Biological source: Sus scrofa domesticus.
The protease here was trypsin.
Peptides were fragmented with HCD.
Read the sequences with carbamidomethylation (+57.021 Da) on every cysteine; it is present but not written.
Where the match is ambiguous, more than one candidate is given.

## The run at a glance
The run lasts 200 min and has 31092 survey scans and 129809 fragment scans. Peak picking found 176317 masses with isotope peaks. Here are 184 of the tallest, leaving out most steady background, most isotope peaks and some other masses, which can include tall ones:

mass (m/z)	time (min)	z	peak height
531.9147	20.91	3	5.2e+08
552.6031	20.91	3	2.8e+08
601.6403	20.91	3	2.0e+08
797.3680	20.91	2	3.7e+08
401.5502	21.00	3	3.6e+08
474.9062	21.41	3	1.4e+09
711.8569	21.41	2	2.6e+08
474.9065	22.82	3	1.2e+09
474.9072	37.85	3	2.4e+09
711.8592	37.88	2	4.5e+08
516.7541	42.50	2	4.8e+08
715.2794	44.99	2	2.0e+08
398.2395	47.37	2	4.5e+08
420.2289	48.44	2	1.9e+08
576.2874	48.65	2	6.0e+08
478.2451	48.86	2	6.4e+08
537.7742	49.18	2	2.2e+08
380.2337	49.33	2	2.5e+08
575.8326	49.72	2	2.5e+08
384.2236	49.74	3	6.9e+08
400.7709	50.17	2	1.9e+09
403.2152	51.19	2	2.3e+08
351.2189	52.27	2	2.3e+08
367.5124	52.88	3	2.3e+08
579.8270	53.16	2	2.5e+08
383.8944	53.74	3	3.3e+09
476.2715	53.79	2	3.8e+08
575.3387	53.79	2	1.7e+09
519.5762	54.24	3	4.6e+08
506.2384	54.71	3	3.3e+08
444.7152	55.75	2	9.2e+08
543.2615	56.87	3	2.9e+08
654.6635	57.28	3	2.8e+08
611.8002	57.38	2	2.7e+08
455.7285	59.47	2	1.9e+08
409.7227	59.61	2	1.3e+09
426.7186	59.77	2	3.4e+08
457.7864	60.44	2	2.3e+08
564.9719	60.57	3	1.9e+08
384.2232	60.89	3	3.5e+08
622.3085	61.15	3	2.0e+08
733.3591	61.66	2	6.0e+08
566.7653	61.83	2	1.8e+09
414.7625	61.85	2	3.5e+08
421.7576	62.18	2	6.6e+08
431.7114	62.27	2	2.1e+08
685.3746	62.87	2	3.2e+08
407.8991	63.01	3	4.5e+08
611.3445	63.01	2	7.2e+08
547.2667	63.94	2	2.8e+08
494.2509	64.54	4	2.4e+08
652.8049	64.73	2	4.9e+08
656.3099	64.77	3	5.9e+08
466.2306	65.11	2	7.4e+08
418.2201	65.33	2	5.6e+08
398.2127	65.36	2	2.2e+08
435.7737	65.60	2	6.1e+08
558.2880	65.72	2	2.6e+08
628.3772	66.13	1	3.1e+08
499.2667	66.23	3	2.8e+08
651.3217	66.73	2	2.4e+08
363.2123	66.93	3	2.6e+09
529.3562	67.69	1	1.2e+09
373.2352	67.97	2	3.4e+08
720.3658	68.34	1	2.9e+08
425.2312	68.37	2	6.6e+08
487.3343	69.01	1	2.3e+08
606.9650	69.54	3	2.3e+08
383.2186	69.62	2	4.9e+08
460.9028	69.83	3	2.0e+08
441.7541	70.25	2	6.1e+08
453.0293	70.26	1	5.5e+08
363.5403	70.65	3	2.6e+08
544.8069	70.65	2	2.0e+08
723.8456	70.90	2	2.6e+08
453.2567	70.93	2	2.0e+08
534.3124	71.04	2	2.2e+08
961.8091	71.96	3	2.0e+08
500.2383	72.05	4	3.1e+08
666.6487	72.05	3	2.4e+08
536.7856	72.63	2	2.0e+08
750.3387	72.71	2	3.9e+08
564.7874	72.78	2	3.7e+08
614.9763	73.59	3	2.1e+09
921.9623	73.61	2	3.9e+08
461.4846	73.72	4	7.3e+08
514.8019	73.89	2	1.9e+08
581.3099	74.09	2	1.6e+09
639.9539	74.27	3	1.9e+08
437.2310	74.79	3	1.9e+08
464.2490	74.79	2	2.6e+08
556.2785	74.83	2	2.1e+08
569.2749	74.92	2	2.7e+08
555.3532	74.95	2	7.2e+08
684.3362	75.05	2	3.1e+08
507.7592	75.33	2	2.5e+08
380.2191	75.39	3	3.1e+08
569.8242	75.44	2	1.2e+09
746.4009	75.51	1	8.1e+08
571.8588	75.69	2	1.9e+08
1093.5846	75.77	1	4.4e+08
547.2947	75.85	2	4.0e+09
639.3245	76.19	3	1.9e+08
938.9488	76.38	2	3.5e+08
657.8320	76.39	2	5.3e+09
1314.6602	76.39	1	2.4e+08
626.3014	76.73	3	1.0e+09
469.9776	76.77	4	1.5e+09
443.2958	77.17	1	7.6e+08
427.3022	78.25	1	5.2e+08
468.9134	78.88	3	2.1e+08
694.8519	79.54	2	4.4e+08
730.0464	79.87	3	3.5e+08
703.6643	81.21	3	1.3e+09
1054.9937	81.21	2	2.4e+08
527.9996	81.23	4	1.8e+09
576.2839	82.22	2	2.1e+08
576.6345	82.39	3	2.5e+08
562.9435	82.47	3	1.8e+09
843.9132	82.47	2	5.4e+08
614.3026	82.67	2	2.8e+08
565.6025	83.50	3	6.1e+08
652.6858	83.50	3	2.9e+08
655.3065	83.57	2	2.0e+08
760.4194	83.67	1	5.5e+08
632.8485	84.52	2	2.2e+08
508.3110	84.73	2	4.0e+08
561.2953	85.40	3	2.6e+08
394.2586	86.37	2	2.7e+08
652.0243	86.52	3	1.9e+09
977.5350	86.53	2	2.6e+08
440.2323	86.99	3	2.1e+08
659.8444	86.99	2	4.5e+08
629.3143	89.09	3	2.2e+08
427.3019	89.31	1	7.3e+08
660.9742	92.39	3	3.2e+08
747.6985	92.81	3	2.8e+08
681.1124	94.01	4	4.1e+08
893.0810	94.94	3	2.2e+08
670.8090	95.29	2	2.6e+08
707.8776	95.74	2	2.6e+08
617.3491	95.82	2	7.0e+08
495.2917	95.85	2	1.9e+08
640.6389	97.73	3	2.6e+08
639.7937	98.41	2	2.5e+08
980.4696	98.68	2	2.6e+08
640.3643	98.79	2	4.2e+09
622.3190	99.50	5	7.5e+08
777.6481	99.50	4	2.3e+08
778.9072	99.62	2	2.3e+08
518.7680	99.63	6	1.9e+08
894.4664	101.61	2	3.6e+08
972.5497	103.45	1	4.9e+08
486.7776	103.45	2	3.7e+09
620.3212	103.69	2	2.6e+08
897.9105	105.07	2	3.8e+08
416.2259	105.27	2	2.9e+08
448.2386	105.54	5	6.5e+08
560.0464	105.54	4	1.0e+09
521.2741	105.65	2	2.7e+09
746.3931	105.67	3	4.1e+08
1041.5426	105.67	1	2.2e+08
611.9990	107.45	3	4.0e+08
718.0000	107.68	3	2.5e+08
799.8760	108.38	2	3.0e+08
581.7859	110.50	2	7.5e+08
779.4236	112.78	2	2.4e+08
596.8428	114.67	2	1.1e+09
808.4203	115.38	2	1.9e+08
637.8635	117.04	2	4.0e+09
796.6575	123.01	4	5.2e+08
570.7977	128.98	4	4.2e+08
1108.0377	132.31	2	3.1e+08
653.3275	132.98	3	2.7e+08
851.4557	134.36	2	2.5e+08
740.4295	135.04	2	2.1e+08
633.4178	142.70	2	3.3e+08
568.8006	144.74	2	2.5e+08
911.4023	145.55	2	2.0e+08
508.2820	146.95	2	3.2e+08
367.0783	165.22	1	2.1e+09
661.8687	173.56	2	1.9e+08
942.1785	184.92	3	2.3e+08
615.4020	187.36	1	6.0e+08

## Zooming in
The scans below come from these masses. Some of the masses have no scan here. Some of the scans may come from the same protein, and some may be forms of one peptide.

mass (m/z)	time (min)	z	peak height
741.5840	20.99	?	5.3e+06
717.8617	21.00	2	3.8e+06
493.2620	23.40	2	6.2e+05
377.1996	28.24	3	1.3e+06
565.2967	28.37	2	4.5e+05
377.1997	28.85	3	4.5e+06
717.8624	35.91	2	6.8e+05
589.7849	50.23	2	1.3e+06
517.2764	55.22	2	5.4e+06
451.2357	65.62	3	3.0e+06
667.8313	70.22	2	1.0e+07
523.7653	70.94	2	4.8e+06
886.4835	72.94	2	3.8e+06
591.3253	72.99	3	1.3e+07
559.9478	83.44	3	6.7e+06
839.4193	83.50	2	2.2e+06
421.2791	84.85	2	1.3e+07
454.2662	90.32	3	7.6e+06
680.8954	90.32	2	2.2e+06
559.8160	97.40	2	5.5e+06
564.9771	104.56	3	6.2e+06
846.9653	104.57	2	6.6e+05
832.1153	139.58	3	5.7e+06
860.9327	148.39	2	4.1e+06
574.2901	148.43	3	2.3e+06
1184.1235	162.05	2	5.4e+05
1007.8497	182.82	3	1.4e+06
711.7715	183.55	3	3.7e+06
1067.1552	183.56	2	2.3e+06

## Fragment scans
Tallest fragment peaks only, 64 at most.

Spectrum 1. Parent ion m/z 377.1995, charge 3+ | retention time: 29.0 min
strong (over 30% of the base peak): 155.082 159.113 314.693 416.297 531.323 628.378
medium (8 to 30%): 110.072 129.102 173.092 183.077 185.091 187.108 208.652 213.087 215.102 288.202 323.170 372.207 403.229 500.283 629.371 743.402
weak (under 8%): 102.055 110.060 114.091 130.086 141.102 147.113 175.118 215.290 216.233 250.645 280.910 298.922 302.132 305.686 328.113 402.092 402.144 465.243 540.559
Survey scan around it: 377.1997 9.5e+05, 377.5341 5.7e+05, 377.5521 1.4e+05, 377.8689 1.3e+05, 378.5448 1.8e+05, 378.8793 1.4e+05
Assigned peaks: 147.113 y1 +K; 416.297 y3 +LR; 208.652 y3²⁺; 531.323 y4 +D; 628.378 y5 +P; 314.693 y5²⁺; 743.402 y6 +D; 372.207 y6²⁺; 129.102 y1-H2O; 130.086 y1-NH3; 305.686 y5-H2O²⁺; 183.077 b2-H2O; 102.055 a1; 173.092 a2; 159.113 int SV-CO; 185.091 int DP-CO; 187.108 int SV; 213.087 int DP; 215.102 int VD; 302.132 int SVD; 328.113 int DPD
Putative peptide: EASVDPDLRK, probability 99%
Source protein: Sepiapterin reductase (SPR, A0A480ZCU6)

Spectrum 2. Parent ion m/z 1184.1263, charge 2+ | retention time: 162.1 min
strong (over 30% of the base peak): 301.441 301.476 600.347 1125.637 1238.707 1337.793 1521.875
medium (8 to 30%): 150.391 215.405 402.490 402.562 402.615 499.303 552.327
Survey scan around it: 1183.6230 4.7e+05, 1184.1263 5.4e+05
Assigned peaks: 499.303 y4; 600.347 y5 +T; 1125.637 y10; 1238.707 y11 +L; 1337.793 y12 +V; 1521.875 y14 +IA
Putative peptide: DSGMPSGAAAIAVLPVTLDTPLNR with an M+1 precursor, probability 90%
Source protein: Dihydropteridine reductase (QDPR, Q8MJ30)

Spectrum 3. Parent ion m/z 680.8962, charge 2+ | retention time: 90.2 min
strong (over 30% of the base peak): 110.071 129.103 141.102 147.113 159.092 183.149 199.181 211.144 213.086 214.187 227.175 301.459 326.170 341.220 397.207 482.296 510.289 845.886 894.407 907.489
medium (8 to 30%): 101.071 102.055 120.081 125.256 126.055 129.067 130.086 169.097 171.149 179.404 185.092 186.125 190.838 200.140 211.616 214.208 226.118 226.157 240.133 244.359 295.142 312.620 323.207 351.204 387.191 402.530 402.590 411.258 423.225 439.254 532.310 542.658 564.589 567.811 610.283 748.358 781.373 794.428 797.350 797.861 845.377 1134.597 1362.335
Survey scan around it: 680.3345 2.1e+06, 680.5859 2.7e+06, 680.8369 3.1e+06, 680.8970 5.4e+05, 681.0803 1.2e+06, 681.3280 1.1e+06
Assigned peaks: 147.113 y1 +K; 423.225 y3 +EF; 907.489 y7; 567.811 y9²⁺ +NL; 227.175 b2 +LL; 341.220 b3 +N; 129.103 y1-H2O; 130.086 y1-NH3; 323.207 b3-H2O; 199.181 a2; 101.071 immonium Q; 102.055 immonium E; 120.081 immonium F
Putative peptide: LLNLLQKDEFK, probability 98%
Source protein: Sepiapterin reductase (SPR, A0A480ZCU6)

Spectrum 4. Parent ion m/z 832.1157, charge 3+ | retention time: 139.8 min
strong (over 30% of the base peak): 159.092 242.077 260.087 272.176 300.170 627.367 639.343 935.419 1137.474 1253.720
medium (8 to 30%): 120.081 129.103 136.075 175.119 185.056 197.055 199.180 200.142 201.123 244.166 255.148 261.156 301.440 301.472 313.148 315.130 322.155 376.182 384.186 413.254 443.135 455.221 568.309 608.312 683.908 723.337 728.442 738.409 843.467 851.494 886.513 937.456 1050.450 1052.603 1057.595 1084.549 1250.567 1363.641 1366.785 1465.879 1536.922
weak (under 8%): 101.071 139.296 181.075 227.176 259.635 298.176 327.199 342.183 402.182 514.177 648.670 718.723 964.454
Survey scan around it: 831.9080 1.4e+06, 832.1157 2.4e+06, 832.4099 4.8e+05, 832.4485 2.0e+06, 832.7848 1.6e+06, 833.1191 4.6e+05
Assigned peaks: 728.442 y6; 843.467 y7 +D; 1057.595 y9 +TL; 1253.720 y11 +PV; 627.367 y11²⁺; 1366.785 y12 +L; 683.908 y12²⁺; 1465.879 y13 +V; 1536.922 y14 +A; 1052.603 y21²⁺; 260.087 b3 +DSG; 129.103 y1-H2O; 185.056 b2-H2O; 242.077 b3-H2O; 298.176 int PVT; 313.148 int PSGA; 384.186 int PSGAA
Putative peptide: DSGMPSGAAAIAVLPVTLDTPLNRK, probability 90%
Source protein: Dihydropteridine reductase (QDPR, Q8MJ30)

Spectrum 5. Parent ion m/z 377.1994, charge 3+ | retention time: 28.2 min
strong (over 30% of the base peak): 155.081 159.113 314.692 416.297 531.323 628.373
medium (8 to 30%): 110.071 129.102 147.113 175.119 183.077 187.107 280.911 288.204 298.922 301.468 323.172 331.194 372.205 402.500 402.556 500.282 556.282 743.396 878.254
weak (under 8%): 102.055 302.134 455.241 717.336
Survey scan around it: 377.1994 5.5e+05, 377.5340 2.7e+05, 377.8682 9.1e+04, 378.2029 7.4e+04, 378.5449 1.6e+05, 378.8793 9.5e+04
Same precursor as scan 1. Recurring here: scan 1's y1, y3, y4, y5, y5²⁺, y6 and y6²⁺.
Assigned peaks: 147.113 y1 +K; 416.297 y3 +LR; 531.323 y4 +D; 628.373 y5 +P; 314.692 y5²⁺; 743.396 y6 +D; 372.205 y6²⁺; 129.102 y1-H2O; 183.077 b2-H2O; 102.055 a1; 159.113 int SV-CO; 187.107 int SV; 302.134 int SVD
Putative peptide: EASVDPDLRK, probability 99%
Source protein: Sepiapterin reductase (SPR, A0A480ZCU6)

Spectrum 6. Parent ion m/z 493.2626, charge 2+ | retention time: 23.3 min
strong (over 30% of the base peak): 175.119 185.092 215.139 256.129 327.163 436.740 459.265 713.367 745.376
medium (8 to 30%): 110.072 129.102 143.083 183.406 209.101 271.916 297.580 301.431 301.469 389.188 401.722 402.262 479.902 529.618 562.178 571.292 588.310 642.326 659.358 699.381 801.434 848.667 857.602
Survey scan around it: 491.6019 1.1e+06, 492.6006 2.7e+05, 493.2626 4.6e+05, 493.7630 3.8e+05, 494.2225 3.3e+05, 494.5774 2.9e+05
Assigned peaks: 175.119 y1 +R; 402.262 y3 +AR; 659.358 y6 +AGE; 801.434 y8 +AA; 436.740 y9²⁺ +A; 185.092 b2 +(+42.01)-AA; 256.129 b3 +A; 327.163 b4 +A; 571.292 y5-NH3; 642.326 y6-NH3; 713.367 y7-NH3; 143.083 int AA
Putative peptide: (+42.01)-AAAAAGEARR, probability 99%
Source protein: Dihydropteridine reductase (QDPR, Q8MJ30)

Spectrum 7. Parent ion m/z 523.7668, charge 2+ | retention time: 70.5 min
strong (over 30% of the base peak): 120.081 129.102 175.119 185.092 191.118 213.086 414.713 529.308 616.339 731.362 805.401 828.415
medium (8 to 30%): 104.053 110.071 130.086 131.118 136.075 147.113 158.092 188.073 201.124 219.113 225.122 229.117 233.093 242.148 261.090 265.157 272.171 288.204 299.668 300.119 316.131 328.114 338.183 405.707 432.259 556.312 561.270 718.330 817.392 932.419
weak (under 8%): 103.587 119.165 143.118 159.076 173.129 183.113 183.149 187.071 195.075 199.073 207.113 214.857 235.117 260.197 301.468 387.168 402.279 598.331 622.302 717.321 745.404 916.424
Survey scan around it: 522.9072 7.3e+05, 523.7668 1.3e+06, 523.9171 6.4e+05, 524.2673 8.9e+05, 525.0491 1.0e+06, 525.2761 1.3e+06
Assigned peaks: 175.119 y1 +R; 432.259 y4 +GLS; 529.308 y5 +P; 265.157 y5²⁺; 616.339 y6 +S; 731.362 y7 +D; 828.415 y8 +P; 414.713 y8²⁺; 219.113 b2 +AF; 158.092 y1-NH3; 598.331 y6-H2O; 299.668 y6-H2O²⁺; 405.707 y8-H2O²⁺; 191.118 a2; 173.129 int LS-CO; 183.113 int LS-H2O; 185.092 int SP; 201.124 int LS; 213.086 int PD; 300.119 int PDS; 120.081 immonium F
Putative peptide: AFPDSPGLSR, probability 99%
Source protein: Sepiapterin reductase (SPR, A0A480ZCU6)

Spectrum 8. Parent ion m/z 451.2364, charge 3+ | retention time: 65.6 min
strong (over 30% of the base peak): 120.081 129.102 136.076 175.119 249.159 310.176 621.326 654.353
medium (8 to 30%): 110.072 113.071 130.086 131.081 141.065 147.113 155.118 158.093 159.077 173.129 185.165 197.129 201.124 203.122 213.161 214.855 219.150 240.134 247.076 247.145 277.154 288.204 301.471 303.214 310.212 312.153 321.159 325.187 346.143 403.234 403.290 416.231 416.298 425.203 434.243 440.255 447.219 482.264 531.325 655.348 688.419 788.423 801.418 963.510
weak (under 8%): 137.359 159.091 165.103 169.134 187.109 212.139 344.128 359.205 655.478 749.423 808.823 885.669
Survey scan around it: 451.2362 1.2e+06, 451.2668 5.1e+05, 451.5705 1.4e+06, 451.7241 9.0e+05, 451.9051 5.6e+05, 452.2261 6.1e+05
Assigned peaks: 147.113 y1 +K; 310.176 y2 +Y; 425.203 y3 +D; 621.326 y5 +PV; 749.423 y6 +K; 963.510 y8 +DV; 482.264 y8²⁺; 159.077 b2 +GT; 129.102 y1-H2O; 130.086 y1-NH3; 416.231 y7-NH3²⁺; 141.065 b2-H2O; 240.134 b3-H2O; 131.081 a2; 312.153 int PVD; 346.143 int VMD; 136.076 immonium Y
Putative peptide: GTVMDVKPVDYK, probability 99%
Source protein: Replication protein A subunit (RPA1, A0A480KQ60)

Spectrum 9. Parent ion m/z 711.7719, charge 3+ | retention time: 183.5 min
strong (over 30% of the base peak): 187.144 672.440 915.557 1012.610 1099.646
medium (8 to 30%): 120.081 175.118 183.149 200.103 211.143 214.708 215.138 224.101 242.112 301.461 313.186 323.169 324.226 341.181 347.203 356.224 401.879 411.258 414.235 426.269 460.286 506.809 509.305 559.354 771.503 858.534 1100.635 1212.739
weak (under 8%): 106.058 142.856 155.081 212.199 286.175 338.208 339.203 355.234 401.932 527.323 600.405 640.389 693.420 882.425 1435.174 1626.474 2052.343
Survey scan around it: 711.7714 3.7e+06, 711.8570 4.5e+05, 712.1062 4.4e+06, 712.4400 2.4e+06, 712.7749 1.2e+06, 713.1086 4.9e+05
Assigned peaks: 175.118 y1 +R; 347.203 y3 +TA; 460.286 y4 +L; 559.354 y5 +V; 672.440 y6 +L; 771.503 y7 +V; 858.534 y8 +S; 915.557 y9 +G; 1012.610 y10 +P; 506.809 y10²⁺; 1099.646 y11 +S; 1212.739 y12 +L; 640.389 y19³⁺; 215.138 b2 +TL; 286.175 b3 +A; 414.235 b4 +Q; 527.323 b5 +L; 509.305 b5-H2O; 693.420 b7-H2O; 187.144 a2; 155.081 int PG; 183.149 int PL-CO; 200.103 int AQ; 211.143 int PL; 224.101 int SPG-H2O; 242.112 int SPG; 313.186 int LAQ; 324.226 int PLL; 341.181 int PGSV; 355.234 int QLL; 411.258 int PLLS; 426.269 int LAQL
Putative peptide: TLAQLLAPLLSPGSVLVLTAR, probability 99%
Source protein: Sepiapterin reductase (SPR, A0A480ZCU6)

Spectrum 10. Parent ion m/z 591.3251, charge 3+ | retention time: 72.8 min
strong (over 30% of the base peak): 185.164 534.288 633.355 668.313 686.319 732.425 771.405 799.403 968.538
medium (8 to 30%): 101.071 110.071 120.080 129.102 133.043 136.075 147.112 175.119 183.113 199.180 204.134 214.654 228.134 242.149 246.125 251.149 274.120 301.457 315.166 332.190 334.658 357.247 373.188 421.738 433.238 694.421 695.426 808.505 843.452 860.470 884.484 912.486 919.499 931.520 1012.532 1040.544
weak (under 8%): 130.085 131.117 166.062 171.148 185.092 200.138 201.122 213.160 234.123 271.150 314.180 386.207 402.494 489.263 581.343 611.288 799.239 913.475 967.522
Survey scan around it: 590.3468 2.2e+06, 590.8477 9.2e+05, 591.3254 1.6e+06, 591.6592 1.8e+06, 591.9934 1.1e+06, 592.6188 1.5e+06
Assigned peaks: 147.112 y1 +K; 204.134 y2 +G; 332.190 y3 +Q; 433.238 y4 +T; 534.288 y5 +T; 633.355 y6 +V; 732.425 y7 +V; 860.470 y8 +Q; 271.150 b2 +NR; 686.319 b7; 799.403 b8 +L; 912.486 b9 +I; 1040.544 b10 +Q; 129.102 y1-H2O; 130.085 y1-NH3; 314.180 y3-H2O; 315.166 y3-NH3; 843.452 y8-NH3; 421.738 y8-H2O²⁺; 668.313 b7-H2O; 334.658 b7-H2O²⁺; 771.405 a8; 183.113 int SL-H2O; 185.092 int PS; 200.138 int QV-CO; 201.122 int SL; 228.134 int QV; 242.149 int IQ; 101.071 immonium Q
Putative peptide: NRPSSGSLIQVVTTQGK, probability 99%
Source protein: Dihydropteridine reductase (QDPR, Q8MJ30)

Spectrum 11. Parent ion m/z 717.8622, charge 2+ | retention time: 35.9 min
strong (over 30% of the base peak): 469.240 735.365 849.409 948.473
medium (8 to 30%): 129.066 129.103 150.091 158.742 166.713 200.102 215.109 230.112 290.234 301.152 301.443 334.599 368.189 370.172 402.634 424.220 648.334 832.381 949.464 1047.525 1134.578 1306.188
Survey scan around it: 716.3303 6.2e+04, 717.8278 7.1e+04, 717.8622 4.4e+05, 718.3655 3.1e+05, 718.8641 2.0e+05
Assigned peaks: 648.334 y7; 735.365 y8 +S; 368.189 y8²⁺; 849.409 y9 +N; 948.473 y10 +V; 1134.578 y12 +SV; 129.066 b2 +AG; 200.102 b3 +A; 301.152 b4 +T; 129.103 y1-H2O; 832.381 y9-NH3; 370.172 b5-H2O; 469.240 b6-H2O; 230.112 int TQ
Putative peptide: AGATSVVNSSGGTQAK, probability 99%
Source protein: Replication protein A subunit (RPA1, A0A480KQ60)

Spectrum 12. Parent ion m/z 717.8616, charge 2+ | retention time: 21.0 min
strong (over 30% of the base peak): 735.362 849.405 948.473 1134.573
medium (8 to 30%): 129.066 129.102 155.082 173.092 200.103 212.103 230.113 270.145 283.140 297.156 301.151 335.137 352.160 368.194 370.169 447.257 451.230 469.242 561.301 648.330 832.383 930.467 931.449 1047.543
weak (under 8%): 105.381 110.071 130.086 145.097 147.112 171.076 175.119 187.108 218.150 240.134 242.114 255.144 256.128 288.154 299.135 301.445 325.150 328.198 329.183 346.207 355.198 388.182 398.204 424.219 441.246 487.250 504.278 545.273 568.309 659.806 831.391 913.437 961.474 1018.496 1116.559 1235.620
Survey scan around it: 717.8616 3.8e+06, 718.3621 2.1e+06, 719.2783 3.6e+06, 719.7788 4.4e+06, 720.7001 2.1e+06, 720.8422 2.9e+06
Same precursor as scan 11, but 15 min earlier. The peaks in common include scan 11's b2, b3, b4, y7, y8, y9, y10 and y12.
Assigned peaks: 147.112 y1 +K; 218.150 y2 +A; 346.207 y3 +Q; 447.257 y4 +T; 504.278 y5 +G; 561.301 y6 +G; 648.330 y7 +S; 735.362 y8 +S; 849.405 y9 +N; 948.473 y10 +V; 1047.543 y11 +V; 1134.573 y12 +S; 1235.620 y13 +T; 129.066 b2 +AG; 200.103 b3 +A; 301.151 b4 +T; 388.182 b5 +S; 487.250 b6 +V; 931.449 b11; 129.102 y1-H2O; 130.086 y1-NH3; 328.198 y3-H2O; 329.183 y3-NH3; 831.391 y9-H2O; 832.383 y9-NH3; 930.467 y10-H2O; 1116.559 y12-H2O; 283.140 b4-H2O; 370.169 b5-H2O; 469.242 b6-H2O; 568.309 b7-H2O; 913.437 b11-H2O; 145.097 int AT-CO; 155.082 int AT-H2O; 173.092 int AT; 187.108 int SV; 212.103 int TQ-H2O; 230.113 int TQ; 270.145 int TSV-H2O; 288.154 int TSV
Putative peptide: AGATSVVNSSGGTQAK, probability 99%
Source protein: Replication protein A subunit (RPA1, A0A480KQ60)

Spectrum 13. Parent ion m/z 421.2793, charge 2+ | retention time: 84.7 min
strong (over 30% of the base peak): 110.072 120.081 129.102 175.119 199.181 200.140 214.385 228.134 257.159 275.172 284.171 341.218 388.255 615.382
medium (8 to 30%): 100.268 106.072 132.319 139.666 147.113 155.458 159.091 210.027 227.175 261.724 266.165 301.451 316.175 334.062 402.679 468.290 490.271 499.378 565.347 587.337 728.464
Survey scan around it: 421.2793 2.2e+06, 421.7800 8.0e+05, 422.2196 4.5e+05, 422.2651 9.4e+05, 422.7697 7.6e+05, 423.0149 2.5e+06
Compared with scan 3, the neutral mass is about 519.23 Da lighter. The peaks in common include scan 3's b2, b3 and y1. Shifted by that mass: scan 3's y7 to 388.255 (y3 here).
Assigned peaks: 147.113 y1 +K; 275.172 y2 +Q; 388.255 y3 +L; 615.382 y5 +NL; 728.464 y6 +L; 227.175 b2 +LL; 341.218 b3 +N; 129.102 y1-H2O; 257.159 y2-H2O; 199.181 a2
Putative peptide: LLNLLQK, probability 99%
Source protein: Sepiapterin reductase (SPR, A0A480ZCU6)

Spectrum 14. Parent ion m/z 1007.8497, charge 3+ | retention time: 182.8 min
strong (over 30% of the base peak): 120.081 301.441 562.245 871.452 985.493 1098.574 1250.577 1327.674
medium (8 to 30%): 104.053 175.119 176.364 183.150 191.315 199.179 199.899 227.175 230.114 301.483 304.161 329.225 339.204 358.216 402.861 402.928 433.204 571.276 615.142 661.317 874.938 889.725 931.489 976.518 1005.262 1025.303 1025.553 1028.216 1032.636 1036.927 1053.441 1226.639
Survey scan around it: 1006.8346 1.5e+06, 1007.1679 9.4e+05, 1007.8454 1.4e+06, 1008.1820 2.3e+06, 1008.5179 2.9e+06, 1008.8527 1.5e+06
Assigned peaks: 175.119 y1 +R; 304.161 y2 +E; 433.204 y3 +E; 562.245 y4 +E; 661.317 y5 +V; 871.452 y7 +PL; 985.493 y8 +N; 1098.574 y9 +L; 1226.639 y10 +Q; 1327.674 y11 +T; 227.175 b2 +LL; 358.216 b3 +M; 199.179 a2; 230.114 int TQ; 104.053 immonium M; 120.081 immonium F
Putative peptide: LLMSDGLNTLSSFMLATQLNPLVEEER, probability 90%
Source protein: Replication protein A subunit (RPA1, A0A480KQ60)

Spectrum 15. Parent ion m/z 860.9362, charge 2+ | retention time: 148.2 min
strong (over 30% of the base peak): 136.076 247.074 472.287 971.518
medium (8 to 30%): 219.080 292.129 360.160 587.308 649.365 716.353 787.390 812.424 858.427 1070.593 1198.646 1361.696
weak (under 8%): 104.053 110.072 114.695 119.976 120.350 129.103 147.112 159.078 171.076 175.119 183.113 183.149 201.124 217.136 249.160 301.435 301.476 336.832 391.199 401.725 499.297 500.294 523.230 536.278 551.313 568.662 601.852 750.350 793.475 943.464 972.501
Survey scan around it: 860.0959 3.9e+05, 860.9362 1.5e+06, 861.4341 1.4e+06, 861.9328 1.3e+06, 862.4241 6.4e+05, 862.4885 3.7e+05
Assigned peaks: 175.119 y1 +R; 472.287 y4 +PSL; 587.308 y5 +D; 716.353 y6 +E; 787.390 y7 +A; 858.427 y8 +A; 971.518 y9 +L; 1070.593 y10 +V; 1198.646 y11 +Q; 1361.696 y12 +Y; 247.074 b2 +DM; 360.160 b3 +I; 523.230 b4 +Y; 750.350 b6 +QV; 219.080 a2; 183.113 int SL-H2O; 201.124 int SL; 292.129 int YQ; 391.199 int YQV; 104.053 immonium M; 136.076 immonium Y
Putative peptide: DMIYQVLAAEDPSLR, probability 99%
Source protein: Sepiapterin reductase (SPR, A0A480ZCU6)

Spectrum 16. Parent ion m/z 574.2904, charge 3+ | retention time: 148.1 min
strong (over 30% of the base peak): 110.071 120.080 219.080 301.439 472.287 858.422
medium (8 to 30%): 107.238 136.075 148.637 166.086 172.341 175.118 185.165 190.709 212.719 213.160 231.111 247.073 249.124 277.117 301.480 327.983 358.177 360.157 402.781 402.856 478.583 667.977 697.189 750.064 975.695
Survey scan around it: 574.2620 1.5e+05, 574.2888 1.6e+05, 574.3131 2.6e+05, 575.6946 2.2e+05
Same neutral mass as scan 15, in a different charge state and at about the same time. The peaks in common include that scan's b2, b3, y1, y4 and y8.
Assigned peaks: 175.118 y1 +R; 472.287 y4 +PSL; 858.422 y8; 247.073 b2 +DM; 360.157 b3 +I; 219.080 a2; 136.075 immonium Y
Putative peptide: DMIYQVLAAEDPSLR, probability 90%
Source protein: Sepiapterin reductase (SPR, A0A480ZCU6)

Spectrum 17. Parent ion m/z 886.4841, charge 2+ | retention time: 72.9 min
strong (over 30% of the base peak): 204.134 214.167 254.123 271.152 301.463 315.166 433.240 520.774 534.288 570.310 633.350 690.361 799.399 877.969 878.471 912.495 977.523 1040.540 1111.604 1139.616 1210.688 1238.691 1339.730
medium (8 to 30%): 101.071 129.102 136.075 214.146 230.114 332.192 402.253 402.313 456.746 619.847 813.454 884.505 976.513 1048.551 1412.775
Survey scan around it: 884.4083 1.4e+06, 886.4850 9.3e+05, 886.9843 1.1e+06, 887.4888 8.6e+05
Same neutral mass as scan 10, in a different charge state and at about the same time. Shared peaks include scan 10's b8, b9, b10, y2, y3, y4, y5 and y6.
Assigned peaks: 204.134 y2 +GK; 332.192 y3 +Q; 433.240 y4 +T; 534.288 y5 +T; 633.350 y6 +V; 271.152 b2 +NR; 799.399 b8; 912.495 b9 +I; 456.746 b9²⁺; 1040.540 b10 +Q; 520.774 b10²⁺; 1139.616 b11 +V; 570.310 b11²⁺; 1238.691 b12 +V; 619.847 b12²⁺; 1339.730 b13 +T; 129.102 y1-H2O; 315.166 y3-NH3; 254.123 b2-NH3; 1210.688 a12; 877.969 p-NH3²⁺; 230.114 int TQ; 101.071 immonium Q; 878.471 p-NH3²⁺ M+1
Putative peptide: NRPSSGSLIQVVTTQGK, probability 99%
Source protein: Dihydropteridine reductase (QDPR, Q8MJ30)

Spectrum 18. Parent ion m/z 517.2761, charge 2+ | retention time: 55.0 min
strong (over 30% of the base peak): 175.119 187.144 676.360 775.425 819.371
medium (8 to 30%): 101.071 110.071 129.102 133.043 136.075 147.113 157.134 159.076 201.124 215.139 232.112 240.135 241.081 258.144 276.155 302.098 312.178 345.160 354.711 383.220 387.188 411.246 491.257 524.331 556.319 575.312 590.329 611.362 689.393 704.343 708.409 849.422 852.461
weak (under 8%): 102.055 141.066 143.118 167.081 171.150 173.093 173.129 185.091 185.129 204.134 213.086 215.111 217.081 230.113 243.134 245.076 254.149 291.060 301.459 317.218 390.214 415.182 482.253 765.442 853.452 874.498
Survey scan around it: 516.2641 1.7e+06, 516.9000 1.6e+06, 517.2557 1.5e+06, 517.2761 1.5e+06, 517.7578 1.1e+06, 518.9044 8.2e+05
Assigned peaks: 175.119 y1 +R; 390.214 y4 +GAS; 491.257 y5 +T; 590.329 y6 +V; 689.393 y7 +V; 849.422 y8 +C; 185.129 b2 +AL; 345.160 b3 +C; 157.134 a2; 133.043 immonium C(cam)
Putative peptide: ALCVVTGASR, probability 99%
Source protein: Sepiapterin reductase (SPR, A0A480ZCU6)

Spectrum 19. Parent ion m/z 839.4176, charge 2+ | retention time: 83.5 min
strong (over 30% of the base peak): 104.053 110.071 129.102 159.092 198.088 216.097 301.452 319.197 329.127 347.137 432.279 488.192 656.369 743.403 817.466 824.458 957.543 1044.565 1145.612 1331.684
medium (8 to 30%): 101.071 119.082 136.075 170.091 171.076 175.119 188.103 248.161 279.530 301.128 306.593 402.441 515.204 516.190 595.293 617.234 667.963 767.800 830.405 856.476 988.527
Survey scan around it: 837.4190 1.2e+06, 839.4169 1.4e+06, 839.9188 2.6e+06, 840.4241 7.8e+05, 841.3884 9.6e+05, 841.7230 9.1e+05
Assigned peaks: 248.161 y2 +TK; 319.197 y3 +A; 432.279 y4 +L; 656.369 y6 +SH; 743.403 y7 +S; 957.543 y9 +TI; 1044.565 y10 +S; 1145.612 y11 +T; 1331.684 y12 +W; 216.097 b2 +QS; 347.137 b3 +M; 129.102 y1-H2O; 198.088 b2-H2O; 329.127 b3-H2O; 515.204 b4-H2O; 516.190 b4-NH3; 617.234 b5-NH3; 101.071 a1; 188.103 a2; 830.405 p-H2O²⁺; 104.053 immonium M; 110.071 immonium H; 159.092 immonium W
Putative peptide: QSMWTSTISSHLATK, probability 99%
Source protein: Dihydropteridine reductase (QDPR, Q8MJ30)

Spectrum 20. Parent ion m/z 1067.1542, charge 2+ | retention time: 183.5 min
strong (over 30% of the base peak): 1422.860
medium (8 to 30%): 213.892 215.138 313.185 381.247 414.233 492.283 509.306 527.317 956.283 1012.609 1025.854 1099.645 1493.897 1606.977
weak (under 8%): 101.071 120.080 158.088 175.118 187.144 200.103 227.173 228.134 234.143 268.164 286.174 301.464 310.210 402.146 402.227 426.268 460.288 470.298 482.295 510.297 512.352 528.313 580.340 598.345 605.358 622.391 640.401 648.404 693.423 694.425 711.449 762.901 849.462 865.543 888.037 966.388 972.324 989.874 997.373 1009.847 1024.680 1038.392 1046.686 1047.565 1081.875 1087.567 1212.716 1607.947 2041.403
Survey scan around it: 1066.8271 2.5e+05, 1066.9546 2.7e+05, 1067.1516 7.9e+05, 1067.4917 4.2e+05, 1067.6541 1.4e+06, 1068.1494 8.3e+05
The same neutral mass as scan 9, at another charge and at about the same time. Recurring here: that scan's b3, b4, b5, y1, y4, y10, y11 and y12.
Assigned peaks: 175.118 y1 +R; 460.288 y4 +LTA; 1012.609 y10; 1099.645 y11 +S; 1212.716 y12 +L; 1422.860 y14 +PL; 1493.897 y15 +A; 1606.977 y16 +L; 215.138 b2 +TL; 286.174 b3 +A; 414.233 b4 +Q; 527.317 b5 +L; 640.401 b6 +L; 268.164 b3-H2O; 509.306 b5-H2O; 510.297 b5-NH3; 622.391 b6-H2O; 693.423 b7-H2O; 187.144 a2; 200.103 int AQ; 227.173 int LL; 313.185 int LAQ; 426.268 int LAQL; 101.071 immonium Q
Putative peptide: TLAQLLAPLLSPGSVLVLTAR, probability 99%
Source protein: Sepiapterin reductase (SPR, A0A480ZCU6)

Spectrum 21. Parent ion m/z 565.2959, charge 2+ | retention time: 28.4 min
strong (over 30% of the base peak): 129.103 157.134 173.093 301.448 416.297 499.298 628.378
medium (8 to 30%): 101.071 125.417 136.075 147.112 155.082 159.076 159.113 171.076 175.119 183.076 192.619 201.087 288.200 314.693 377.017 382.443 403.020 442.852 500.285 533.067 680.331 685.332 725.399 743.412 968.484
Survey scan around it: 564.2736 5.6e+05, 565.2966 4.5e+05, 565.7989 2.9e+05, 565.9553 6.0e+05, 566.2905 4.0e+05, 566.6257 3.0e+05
Same neutral mass as scan 1, at another charge. Shared peaks include scan 1's y1, y3, y5, y5²⁺ and y6.
Assigned peaks: 147.112 y1 +K; 416.297 y3 +LR; 628.378 y5 +PD; 314.693 y5²⁺; 743.412 y6 +D; 201.087 b2 +EA; 129.103 y1-H2O; 725.399 y6-H2O; 183.076 b2-H2O; 173.093 a2
Putative peptide: EASVDPDLRK, probability 99%
Source protein: Sepiapterin reductase (SPR, A0A480ZCU6)

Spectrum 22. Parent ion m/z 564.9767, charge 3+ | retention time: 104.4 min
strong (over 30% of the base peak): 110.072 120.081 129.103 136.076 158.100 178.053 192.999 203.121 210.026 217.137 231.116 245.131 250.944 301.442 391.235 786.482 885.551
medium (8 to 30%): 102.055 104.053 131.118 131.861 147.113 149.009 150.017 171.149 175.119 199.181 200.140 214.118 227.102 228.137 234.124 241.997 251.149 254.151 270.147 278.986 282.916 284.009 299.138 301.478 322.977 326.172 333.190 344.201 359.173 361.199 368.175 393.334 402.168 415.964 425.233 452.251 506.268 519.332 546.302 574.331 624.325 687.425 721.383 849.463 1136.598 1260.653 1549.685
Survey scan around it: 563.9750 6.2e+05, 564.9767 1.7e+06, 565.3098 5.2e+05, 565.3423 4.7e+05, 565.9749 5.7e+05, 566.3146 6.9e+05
Assigned peaks: 147.113 y1 +K; 391.235 y3 +PF; 519.332 y4 +K; 849.463 y7 +CAV; 425.233 y7²⁺; 1136.598 y10 +SSI; 231.116 b2 +MV; 129.103 y1-H2O; 203.121 a2; 104.053 immonium M; 120.081 immonium F
Putative peptide: MVVNISSICAVKPFK, probability 90%
Source protein: Sepiapterin reductase (SPR, A0A480ZCU6)

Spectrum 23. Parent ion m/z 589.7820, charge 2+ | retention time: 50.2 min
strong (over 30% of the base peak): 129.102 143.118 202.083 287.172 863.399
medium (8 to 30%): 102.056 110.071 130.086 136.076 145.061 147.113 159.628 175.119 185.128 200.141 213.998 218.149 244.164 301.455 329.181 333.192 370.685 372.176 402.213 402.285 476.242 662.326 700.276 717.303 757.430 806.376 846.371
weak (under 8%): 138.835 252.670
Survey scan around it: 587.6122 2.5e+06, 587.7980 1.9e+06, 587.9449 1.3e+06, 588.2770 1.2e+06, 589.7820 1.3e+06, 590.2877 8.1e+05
Assigned peaks: 147.113 y1 +K; 333.192 y2 +W; 662.326 y5 +NTN; 806.376 y7 +GS; 863.399 y8 +G; 145.061 b2 +SG; 202.083 b3 +G; 129.102 y1-H2O; 130.086 y1-NH3; 846.371 y8-NH3
Putative peptide: SGGIGGSNTNWK with an M+1 precursor, probability 99%
Source protein: Replication protein A subunit (RPA1, A0A480KQ60)

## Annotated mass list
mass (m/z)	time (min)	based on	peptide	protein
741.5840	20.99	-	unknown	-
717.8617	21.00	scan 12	AGATSVVNSSGGTQAK	RPA1
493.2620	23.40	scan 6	(+42.01)-AAAAAGEARR	QDPR
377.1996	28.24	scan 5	EASVDPDLRK	SPR
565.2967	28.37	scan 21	EASVDPDLRK	SPR
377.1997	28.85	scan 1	EASVDPDLRK	SPR
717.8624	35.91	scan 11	AGATSVVNSSGGTQAK	RPA1
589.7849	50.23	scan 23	SGGIGGSNTNWK with an M+1 precursor	RPA1
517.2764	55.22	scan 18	ALCVVTGASR	SPR
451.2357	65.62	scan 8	GTVMDVKPVDYK	RPA1
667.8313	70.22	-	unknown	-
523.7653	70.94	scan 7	AFPDSPGLSR	SPR
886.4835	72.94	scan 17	NRPSSGSLIQVVTTQGK	QDPR
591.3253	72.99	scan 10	NRPSSGSLIQVVTTQGK	QDPR
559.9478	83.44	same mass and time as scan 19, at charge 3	QSMWTSTISSHLATK	QDPR
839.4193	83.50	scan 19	QSMWTSTISSHLATK	QDPR
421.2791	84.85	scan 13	LLNLLQK	SPR
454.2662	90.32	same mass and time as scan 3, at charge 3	LLNLLQKDEFK	SPR
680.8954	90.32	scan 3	LLNLLQKDEFK	SPR
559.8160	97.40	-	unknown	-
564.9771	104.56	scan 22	MVVNISSICAVKPFK	SPR
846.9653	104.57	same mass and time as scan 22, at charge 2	MVVNISSICAVKPFK	SPR
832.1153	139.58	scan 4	DSGMPSGAAAIAVLPVTLDTPLNRK	QDPR
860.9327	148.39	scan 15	DMIYQVLAAEDPSLR	SPR
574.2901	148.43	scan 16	DMIYQVLAAEDPSLR	SPR
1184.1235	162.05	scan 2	DSGMPSGAAAIAVLPVTLDTPLNR with an M+1 precursor	QDPR
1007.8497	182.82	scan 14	LLMSDGLNTLSSFMLATQLNPLVEEER	RPA1
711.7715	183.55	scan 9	TLAQLLAPLLSPGSVLVLTAR	SPR
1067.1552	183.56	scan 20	TLAQLLAPLLSPGSVLVLTAR	SPR

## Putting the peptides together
- Scans 1, 3, 5, 7, 9, 13, 15, 16, 18, 20, 21 and 22: 8 peptides of Sepiapterin reductase (SPR, A0A480ZCU6). These scans cover residues 14-23, 28-48, 147-171, 184-198, 217-226 and 247-257 of its 266 residues.
- Scans 2, 4, 6, 10, 17 and 19: 5 peptides of Dihydropteridine reductase (QDPR, Q8MJ30). These scans cover residues 2-11, 109-123, 167-191 and 219-235 of its 243 residues.
- Scans 8, 11, 12, 14 and 23: 4 peptides of Replication protein A subunit (RPA1, A0A480KQ60). These scans cover residues 44-70, 168-183, 432-443 and 589-600 of its 616 residues.